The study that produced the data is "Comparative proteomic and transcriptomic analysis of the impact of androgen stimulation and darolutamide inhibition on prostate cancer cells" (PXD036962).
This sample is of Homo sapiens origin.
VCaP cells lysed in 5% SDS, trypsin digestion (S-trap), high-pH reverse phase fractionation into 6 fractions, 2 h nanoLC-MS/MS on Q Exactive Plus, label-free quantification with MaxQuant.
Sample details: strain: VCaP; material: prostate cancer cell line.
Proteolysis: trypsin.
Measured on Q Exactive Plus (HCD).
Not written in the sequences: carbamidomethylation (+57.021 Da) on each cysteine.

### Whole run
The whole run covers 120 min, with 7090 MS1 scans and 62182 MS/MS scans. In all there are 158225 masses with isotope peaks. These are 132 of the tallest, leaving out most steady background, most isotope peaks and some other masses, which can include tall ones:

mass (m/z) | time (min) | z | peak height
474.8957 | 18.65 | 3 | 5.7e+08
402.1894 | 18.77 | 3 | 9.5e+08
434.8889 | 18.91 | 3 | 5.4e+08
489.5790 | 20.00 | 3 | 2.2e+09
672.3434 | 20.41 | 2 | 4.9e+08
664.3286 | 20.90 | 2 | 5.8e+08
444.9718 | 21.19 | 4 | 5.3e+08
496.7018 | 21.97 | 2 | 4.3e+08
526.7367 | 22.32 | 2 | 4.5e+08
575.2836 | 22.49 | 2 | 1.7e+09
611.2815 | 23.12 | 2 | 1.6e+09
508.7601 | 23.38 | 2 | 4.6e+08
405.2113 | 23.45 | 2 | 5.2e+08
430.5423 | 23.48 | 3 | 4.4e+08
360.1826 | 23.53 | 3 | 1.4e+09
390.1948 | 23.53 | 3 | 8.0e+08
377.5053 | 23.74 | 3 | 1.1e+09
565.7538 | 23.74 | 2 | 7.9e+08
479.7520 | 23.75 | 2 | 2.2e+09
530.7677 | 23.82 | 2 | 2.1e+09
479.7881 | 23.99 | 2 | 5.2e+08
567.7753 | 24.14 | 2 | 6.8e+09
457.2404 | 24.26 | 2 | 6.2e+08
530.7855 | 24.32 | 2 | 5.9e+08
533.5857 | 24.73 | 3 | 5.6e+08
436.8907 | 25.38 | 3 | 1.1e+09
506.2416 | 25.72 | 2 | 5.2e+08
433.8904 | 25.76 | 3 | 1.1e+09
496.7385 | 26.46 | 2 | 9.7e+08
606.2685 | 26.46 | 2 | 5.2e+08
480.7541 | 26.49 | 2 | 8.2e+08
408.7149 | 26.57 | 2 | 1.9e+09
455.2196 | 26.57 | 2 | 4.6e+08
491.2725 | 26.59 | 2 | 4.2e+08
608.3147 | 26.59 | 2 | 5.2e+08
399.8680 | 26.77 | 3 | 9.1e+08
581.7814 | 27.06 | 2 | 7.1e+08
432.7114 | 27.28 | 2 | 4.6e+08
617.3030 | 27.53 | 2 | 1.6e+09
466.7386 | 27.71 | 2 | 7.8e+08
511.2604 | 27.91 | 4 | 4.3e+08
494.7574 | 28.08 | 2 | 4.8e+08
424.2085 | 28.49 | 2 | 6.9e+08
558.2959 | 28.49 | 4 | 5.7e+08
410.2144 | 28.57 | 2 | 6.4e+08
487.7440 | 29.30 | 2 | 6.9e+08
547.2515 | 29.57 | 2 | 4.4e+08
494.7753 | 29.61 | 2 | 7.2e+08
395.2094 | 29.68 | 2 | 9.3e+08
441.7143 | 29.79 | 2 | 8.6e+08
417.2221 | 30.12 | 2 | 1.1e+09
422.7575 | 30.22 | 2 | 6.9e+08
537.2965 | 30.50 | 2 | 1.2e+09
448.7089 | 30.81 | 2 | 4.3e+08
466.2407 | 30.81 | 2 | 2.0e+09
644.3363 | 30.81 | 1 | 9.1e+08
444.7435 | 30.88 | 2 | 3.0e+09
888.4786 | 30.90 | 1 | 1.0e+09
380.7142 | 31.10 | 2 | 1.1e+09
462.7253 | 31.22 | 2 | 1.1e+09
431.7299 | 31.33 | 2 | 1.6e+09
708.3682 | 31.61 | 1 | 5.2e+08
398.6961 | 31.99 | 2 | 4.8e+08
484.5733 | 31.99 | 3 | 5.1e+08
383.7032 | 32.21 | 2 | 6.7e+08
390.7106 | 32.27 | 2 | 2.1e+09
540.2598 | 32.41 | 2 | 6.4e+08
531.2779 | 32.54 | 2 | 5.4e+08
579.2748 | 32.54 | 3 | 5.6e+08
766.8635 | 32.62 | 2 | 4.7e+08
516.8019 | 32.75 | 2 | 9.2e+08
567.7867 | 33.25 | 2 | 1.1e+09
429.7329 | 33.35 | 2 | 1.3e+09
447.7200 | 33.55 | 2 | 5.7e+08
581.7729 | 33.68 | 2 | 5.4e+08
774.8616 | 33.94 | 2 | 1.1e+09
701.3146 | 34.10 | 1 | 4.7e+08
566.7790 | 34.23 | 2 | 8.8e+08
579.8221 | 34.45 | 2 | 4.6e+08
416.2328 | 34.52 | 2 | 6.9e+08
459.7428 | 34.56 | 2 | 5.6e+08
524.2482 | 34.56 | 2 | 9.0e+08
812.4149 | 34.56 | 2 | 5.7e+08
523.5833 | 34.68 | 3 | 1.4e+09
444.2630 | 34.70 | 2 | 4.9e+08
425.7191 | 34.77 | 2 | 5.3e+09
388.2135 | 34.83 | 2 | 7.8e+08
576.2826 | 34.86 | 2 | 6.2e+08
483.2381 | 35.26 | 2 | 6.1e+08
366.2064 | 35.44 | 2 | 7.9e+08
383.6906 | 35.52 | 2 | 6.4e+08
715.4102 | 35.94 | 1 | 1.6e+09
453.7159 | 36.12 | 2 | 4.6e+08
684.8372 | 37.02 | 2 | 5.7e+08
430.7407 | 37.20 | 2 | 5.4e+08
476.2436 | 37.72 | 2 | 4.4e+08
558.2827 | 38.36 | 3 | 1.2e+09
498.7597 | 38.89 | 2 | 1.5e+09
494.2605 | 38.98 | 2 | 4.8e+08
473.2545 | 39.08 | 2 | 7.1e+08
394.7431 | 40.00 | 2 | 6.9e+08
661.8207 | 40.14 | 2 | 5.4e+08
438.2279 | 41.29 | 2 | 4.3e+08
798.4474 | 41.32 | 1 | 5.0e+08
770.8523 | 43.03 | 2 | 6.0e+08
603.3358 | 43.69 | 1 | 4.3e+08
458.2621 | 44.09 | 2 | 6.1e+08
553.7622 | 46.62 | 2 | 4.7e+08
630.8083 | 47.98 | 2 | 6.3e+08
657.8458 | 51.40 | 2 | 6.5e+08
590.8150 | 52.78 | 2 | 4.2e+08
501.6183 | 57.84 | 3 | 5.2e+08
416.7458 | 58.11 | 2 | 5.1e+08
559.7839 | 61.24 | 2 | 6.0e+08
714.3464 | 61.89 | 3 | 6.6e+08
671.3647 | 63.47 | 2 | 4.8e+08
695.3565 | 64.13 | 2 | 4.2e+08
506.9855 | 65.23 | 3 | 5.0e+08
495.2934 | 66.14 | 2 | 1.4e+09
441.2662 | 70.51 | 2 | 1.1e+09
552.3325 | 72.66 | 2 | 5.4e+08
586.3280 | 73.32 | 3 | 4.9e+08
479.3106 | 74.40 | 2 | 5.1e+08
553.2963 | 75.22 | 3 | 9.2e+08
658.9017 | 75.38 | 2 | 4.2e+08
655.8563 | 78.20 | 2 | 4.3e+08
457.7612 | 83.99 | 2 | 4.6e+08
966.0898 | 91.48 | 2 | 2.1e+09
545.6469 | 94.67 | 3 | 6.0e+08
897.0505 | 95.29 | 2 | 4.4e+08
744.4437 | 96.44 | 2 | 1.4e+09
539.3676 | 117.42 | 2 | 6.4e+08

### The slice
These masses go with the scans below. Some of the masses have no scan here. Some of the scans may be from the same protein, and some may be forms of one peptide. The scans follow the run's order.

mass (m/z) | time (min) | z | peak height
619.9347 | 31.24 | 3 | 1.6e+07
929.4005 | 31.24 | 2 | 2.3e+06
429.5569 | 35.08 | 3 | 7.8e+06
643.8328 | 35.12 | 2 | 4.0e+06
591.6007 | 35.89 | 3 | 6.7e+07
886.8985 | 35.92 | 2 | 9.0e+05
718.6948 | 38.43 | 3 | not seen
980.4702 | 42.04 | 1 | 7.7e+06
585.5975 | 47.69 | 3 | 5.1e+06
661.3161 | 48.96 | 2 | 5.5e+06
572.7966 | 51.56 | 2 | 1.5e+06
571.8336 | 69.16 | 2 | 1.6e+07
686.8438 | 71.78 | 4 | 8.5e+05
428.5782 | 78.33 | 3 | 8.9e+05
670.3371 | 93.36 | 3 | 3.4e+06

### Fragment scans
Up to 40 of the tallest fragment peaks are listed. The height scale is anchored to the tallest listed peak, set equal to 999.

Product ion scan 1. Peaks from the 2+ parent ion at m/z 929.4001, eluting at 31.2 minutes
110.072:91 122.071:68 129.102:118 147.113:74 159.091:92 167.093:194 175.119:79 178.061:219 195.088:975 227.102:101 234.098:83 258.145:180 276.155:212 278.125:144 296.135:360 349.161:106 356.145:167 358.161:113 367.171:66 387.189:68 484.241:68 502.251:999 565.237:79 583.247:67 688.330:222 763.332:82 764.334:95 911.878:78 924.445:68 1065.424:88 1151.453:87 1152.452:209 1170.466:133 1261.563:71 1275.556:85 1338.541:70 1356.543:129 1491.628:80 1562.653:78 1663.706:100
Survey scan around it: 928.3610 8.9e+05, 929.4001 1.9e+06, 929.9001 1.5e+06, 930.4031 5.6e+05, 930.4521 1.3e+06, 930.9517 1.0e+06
Peak labels: 147.113 y1 +K, 276.155 y2 +E, 502.251 y4 +PE, 688.330 y5 +W, 1275.556 y10, 1491.628 y12 +SE, 1562.653 y13 +A, 1663.706 y14 +T, 195.088 b2 +GH, 296.135 b3 +T, 367.171 b4 +A, 583.247 b6 +SE, 1170.466 b11, 1356.543 b12 +W, 129.102 y1-H2O, 258.145 y2-H2O, 387.189 y3-H2O, 484.241 y4-H2O, 278.125 b3-H2O, 349.161 b4-H2O, 565.237 b6-H2O, 1152.452 b11-H2O, 1338.541 b12-H2O, 167.093 a2, 227.102 int. PE, 356.145 int. PEE, 110.072 imm(H), 159.091 imm(W)
Proposed sequence: GHTASESDEQQWPEEK (near certain)
From: Sister chromatid cohesion protein PDS5 homolog B (PDS5B, Q9NTI5)

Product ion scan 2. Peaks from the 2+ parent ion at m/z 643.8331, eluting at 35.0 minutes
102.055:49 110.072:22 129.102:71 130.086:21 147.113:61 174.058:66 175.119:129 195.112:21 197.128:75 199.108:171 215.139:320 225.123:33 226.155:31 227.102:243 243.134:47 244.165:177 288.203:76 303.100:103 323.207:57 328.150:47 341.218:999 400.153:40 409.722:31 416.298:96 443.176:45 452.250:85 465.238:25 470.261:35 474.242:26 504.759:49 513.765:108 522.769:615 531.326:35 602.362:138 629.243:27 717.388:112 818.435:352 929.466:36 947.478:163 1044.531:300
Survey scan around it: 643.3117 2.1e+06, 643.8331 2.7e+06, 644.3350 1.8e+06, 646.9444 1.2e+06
Peak labels: 175.119 y1 +R, 416.298 y3 +LK, 531.326 y4 +D, 602.362 y5 +A, 717.388 y6 +D, 818.435 y7 +T, 409.722 y7^2, 947.478 y8 +E, 474.242 y8^2, 1044.531 y9 +P, 522.769 y9^2, 243.134 b2 +EL, 929.466 y8-H2O, 465.238 y8-H2O^2, 513.765 y9-H2O^2, 225.123 b2-H2O, 102.055 a1, 215.139 a2, 199.108 int. PE-CO, 227.102 int. PE, 328.150 int. PET, 443.176 int. PETD, 629.243 int. PETDAD
Proposed sequence: ELPETDADLKR (near certain)
From: Histone PARylation factor 1 (HPF1, Q9NWY4) (or a close relative)

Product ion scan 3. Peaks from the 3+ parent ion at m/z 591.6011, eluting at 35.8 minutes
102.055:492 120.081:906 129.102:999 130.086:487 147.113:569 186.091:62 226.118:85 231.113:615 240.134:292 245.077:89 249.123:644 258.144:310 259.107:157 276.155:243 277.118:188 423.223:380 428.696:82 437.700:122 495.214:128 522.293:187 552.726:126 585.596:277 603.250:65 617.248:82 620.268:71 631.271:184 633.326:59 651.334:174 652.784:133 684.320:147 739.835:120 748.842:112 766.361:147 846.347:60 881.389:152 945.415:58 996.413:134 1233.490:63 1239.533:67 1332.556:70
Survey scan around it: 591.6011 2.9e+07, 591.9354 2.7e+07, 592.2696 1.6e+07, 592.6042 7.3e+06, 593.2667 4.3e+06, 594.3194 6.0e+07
Peak labels: 147.113 y1 +K, 276.155 y2 +E, 423.223 y3 +F, 522.293 y4 +V, 651.334 y5 +E, 766.361 y6 +D, 881.389 y7 +D, 996.413 y8 +D, 1239.533 y10 +DK, 620.268 y10^2, 684.320 y11^2 +K, 748.842 y12^2 +E, 277.118 b2 +EF, 129.102 y1-H2O, 130.086 y1-NH3, 258.144 y2-H2O, 633.326 y5-H2O, 739.835 y12-H2O^2, 259.107 b2-H2O, 631.271 b5-H2O, 437.700 b7-H2O^2, 495.214 b8-H2O^2, 552.726 b9-H2O^2, 1233.490 b10-H2O, 617.248 b10-H2O^2, 1332.556 b11-H2O, 102.055 a1, 249.123 a2, 585.596 precursor-H2O^3, 245.077 int. DE, 120.081 imm(F)
Proposed sequence: EFEKDKDDDEVFEK (near certain)
From: Eukaryotic translation initiation factor 4 gamma 1 (EIF4G1, Q04637)

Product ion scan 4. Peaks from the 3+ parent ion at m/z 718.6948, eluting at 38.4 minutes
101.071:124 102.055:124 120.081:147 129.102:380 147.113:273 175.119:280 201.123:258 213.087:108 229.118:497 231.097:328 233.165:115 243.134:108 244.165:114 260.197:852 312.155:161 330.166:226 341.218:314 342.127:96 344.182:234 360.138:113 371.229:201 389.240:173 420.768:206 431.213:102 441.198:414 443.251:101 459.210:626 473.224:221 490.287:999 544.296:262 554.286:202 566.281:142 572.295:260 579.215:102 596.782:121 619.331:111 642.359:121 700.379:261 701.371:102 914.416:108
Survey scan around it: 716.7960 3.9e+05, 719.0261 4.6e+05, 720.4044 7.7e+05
Peak labels: 147.113 y1 +K, 244.165 y2 +P, 341.218 y3 +P, 914.416 y8, 642.359 b5, 129.102 y1-H2O, 490.287 b8-H2O^2, 101.071 imm(Q), 102.055 imm(E)
Proposed sequence: RLKEDILENEDEQNSPPK (very likely)
From: Sister chromatid cohesion protein PDS5 homolog B (PDS5B, Q9NTI5)

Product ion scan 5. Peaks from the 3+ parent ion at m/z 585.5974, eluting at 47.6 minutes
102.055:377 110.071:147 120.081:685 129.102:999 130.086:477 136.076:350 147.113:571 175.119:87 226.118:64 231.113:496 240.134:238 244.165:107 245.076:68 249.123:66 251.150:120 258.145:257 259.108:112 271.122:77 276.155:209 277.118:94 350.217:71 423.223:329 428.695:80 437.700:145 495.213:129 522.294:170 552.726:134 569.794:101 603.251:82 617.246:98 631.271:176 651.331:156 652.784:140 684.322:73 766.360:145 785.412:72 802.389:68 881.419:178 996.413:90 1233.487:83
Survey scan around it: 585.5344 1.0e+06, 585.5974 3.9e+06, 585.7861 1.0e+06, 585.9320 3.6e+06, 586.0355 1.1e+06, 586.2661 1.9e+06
Relative to scan 3, the neutral mass is about 18.01 Da lighter. Recurring here: that scan's y1, y2, y3, y4, y5, y6, y8 and y11^2.
Peak labels: 147.113 y1 +K, 276.155 y2 +E, 423.223 y3 +F, 522.294 y4 +V, 651.331 y5 +E, 766.360 y6 +D, 996.413 y8 +DD, 684.322 y11^2 +KDK, 277.118 b2 +EF, 631.271 b5 +E(-h2o)KD, 437.700 b7^2 +KD, 495.213 b8^2 +D, 552.726 b9^2 +D, 1233.487 b10 +E, 617.246 b10^2, 129.102 y1-H2O, 130.086 y1-NH3, 258.145 y2-H2O, 259.108 b2-H2O, 428.695 b7-H2O^2, 102.055 a1, 249.123 a2, 240.134 int. E(-h2o)K, 245.076 int. DE, 120.081 imm(F)
Proposed sequence: EFE(-h2o)KDKDDDEVFEK (toss-up) / EFEKD(-h2o)KDDDEVFEK (long shot)
From: Eukaryotic translation initiation factor 4 gamma 1 (EIF4G1, Q04637)

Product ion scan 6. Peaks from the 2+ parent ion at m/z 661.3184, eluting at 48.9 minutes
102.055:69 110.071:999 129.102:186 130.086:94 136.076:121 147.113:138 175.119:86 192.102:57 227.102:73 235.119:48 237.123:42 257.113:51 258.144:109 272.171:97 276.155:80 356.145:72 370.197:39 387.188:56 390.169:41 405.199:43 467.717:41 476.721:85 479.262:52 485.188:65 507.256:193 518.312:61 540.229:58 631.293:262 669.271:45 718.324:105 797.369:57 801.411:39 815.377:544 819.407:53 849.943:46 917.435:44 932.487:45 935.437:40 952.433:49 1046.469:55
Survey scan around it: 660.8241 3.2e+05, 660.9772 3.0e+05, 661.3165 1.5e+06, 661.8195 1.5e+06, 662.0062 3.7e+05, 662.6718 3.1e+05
Peak labels: 147.113 y1 +K, 276.155 y2 +E, 405.199 y3 +E, 631.293 y5 +PE, 718.324 y6 +S, 815.377 y7 +P, 952.433 y8 +H, 476.721 y8^2, 257.113 b2 +(fo)-DL, 370.197 b3 +L, 507.256 b4 +H, 917.435 b8, 1046.469 b9 +E, 129.102 y1-H2O, 130.086 y1-NH3, 258.144 y2-H2O, 387.188 y3-H2O, 797.369 y7-H2O, 467.717 y8-H2O^2, 479.262 a4, 227.102 int. PE, 235.119 int. HP, 356.145 int. PEE, 485.188 int. PEEE, 540.229 int. PSPEE, 669.271 int. PSPEEE, 102.055 imm(E), 110.071 imm(H)
Proposed sequence: (fo)-DLLHPSPEEEK (very likely)
From: Small ribosomal subunit protein eS27 (RPS27, P42677)

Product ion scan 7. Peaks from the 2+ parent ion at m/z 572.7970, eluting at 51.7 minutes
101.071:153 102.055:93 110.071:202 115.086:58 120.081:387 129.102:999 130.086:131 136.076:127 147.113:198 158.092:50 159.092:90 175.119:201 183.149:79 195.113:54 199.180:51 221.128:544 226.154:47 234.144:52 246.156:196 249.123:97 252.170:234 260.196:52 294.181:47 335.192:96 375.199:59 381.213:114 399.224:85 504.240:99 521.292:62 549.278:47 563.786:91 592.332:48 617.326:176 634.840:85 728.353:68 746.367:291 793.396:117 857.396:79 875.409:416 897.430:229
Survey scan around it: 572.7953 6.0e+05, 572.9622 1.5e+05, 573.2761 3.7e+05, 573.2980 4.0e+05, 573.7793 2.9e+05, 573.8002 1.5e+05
Peak labels: 175.119 y1 +R, 246.156 y2 +A, 375.199 y3 +E, 504.240 y4 +E, 617.326 y5 +L, 746.367 y6 +E, 875.409 y7 +E, 399.224 b3 +(fo)-LKE, 158.092 y1-NH3, 728.353 y6-H2O, 857.396 y7-H2O, 252.170 b2-H2O, 381.213 b3-H2O, 563.786 precursor-H2O^2, 102.055 imm(E)
Proposed sequence: (fo)-LKEELEEAR (very likely)
From: Eukaryotic translation initiation factor 4 gamma 1 (EIF4G1, Q04637)

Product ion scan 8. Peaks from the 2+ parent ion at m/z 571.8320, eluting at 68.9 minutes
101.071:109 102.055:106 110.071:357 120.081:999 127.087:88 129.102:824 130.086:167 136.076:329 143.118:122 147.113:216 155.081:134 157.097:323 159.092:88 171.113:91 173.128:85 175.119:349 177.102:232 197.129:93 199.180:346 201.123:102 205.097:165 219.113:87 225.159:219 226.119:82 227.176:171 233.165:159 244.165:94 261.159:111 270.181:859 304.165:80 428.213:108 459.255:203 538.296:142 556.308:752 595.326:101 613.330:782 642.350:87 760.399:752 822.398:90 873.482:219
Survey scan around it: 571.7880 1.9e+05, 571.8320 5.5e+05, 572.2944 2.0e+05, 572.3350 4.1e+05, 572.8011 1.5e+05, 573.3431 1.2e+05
Peak labels: 147.113 y1 +K, 459.255 y5, 556.308 y6 +P, 613.330 y7 +G, 760.399 y8 +F, 873.482 y9 +L, 157.097 b2 +GV, 270.181 b3 +L, 130.086 y1-NH3, 538.296 y6-H2O, 129.102 a2, 127.087 int. GP-CO, 155.081 int. GP, 177.102 int. FG-CO, 199.180 int. LL-CO, 205.097 int. FG, 227.176 int. LL, 233.165 int. LF-CO, 261.159 int. LF, 120.081 imm(F)
Proposed sequence: GVLLFGPPGTGK (near certain)
From: 26S proteasome regulatory subunit 7 (PSMC2, P35998)

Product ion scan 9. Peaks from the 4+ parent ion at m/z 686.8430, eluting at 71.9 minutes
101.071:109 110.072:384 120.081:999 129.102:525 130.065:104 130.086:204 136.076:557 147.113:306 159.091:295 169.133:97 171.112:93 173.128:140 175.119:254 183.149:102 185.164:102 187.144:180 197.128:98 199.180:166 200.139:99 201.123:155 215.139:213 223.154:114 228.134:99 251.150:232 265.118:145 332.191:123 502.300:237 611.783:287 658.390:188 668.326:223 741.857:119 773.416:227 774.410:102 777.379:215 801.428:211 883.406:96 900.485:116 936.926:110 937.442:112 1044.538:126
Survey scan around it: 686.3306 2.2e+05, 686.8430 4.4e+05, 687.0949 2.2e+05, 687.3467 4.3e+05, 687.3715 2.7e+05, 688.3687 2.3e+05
Peak labels: 147.113 y1 +K, 332.191 y3 +NA, 502.300 y5 +GI, 658.390 y7 +GV, 773.416 y8 +D, 1044.538 y11 +GDV, 251.150 b2 +HL, 611.783 b11^2, 668.326 b12^2 +L, 741.857 b13^2 +F, 777.379 b14^2 +A, 936.926 b17^2 +FGD, 129.102 y1-H2O, 130.086 y1-NH3, 200.139 y2-H2O, 201.123 y2-NH3, 223.154 a2, 171.112 int. GI, 228.134 int. NL, 110.072 imm(H), 120.081 imm(F)
Proposed sequence: HLVGGERDPM(ox)NLFAFGDVDGVGINAK (very likely)
From: NHL repeat-containing protein 2 (NHLRC2, Q8NBF2)

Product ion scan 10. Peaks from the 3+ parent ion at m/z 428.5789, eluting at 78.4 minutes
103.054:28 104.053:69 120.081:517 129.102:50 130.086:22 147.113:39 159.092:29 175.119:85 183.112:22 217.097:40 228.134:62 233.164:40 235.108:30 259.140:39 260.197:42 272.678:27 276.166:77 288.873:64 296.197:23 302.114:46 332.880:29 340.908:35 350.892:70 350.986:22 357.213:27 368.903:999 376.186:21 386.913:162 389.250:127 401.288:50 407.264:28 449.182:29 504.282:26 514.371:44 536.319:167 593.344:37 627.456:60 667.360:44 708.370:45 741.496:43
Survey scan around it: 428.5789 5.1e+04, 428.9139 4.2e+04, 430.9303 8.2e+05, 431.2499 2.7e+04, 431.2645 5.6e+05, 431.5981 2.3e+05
Peak labels: 175.119 y1 +R, 276.166 y2 +T, 389.250 y3 +I, 536.319 y4 +F, 667.360 y5 +M, 357.213 b3 +LKD, 259.140 y2-NH3, 376.186 int. DIF, 504.282 int. KDIF, 104.053 imm(M), 120.081 imm(F)
Proposed sequence: LKDIFMFITR (near certain)
From: Sister chromatid cohesion protein PDS5 homolog B (PDS5B, Q9NTI5)

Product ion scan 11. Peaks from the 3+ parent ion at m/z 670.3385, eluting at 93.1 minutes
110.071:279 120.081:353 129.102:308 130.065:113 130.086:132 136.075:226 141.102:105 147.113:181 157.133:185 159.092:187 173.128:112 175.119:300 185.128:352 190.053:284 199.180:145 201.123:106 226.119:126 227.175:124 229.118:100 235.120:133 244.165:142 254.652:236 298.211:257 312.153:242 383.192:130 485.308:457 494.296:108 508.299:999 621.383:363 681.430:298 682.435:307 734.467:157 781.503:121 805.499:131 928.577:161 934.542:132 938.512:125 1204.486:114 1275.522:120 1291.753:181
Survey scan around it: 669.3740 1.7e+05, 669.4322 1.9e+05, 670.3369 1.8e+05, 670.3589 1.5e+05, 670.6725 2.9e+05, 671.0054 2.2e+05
Peak labels: 175.119 y1 +R, 508.299 y4 +PHV, 254.652 y4^2, 621.383 y5 +L, 734.467 y6 +L, 805.499 y7 +A, 934.542 y8 +E, 1291.753 y11 +PFI, 190.053 b1 +(ac)-M(ox), 1204.486 b9, 1275.522 b10 +A, 157.133 int. AL-CO, 185.128 int. AL, 199.180 int. LL-CO, 227.175 int. LL, 235.120 int. HP, 298.211 int. ALL, 110.071 imm(H), 120.081 imm(F)
Proposed sequence: (ac)-M(ox)DEFHPFIEALLPHVR (near certain)
From: a variant or close relative of Nuclear factor 1 C-type (NFIC, P08651)

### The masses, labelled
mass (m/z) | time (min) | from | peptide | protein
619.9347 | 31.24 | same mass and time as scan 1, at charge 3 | GHTASESDEQQWPEEK | PDS5B
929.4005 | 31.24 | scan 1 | GHTASESDEQQWPEEK | PDS5B
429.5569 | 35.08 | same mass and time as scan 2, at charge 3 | ELPETDADLKR | HPF1 (or a close relative)
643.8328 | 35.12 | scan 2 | ELPETDADLKR | HPF1 (or a close relative)
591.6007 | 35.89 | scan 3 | EFEKDKDDDEVFEK | EIF4G1
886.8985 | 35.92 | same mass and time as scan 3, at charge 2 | EFEKDKDDDEVFEK | EIF4G1
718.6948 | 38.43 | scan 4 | RLKEDILENEDEQNSPPK | PDS5B
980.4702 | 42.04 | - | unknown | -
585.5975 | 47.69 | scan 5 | EFE(-h2o)KDKDDDEVFEK (site uncertain) | EIF4G1
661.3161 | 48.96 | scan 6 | (fo)-DLLHPSPEEEK | RPS27
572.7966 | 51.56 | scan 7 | (fo)-LKEELEEAR | EIF4G1
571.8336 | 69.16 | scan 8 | GVLLFGPPGTGK | PSMC2
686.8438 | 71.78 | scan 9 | HLVGGERDPM(ox)NLFAFGDVDGVGINAK | NHLRC2
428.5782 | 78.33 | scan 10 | LKDIFMFITR | PDS5B
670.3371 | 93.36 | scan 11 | (ac)-M(ox)DEFHPFIEALLPHVR | a variant or close relative of NFIC

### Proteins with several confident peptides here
- Scans 1, 4 and 10: 3 peptides of Sister chromatid cohesion protein PDS5 homolog B (PDS5B, Q9NTI5). These scans cover residues 103-112 and 1253-1286 of its 1447 residues.
- Scans 3, 5 and 7: 2 peptides of Eukaryotic translation initiation factor 4 gamma 1 (EIF4G1, Q04637). These scans cover residues 850-863 and 880-888 of its 1599 residues.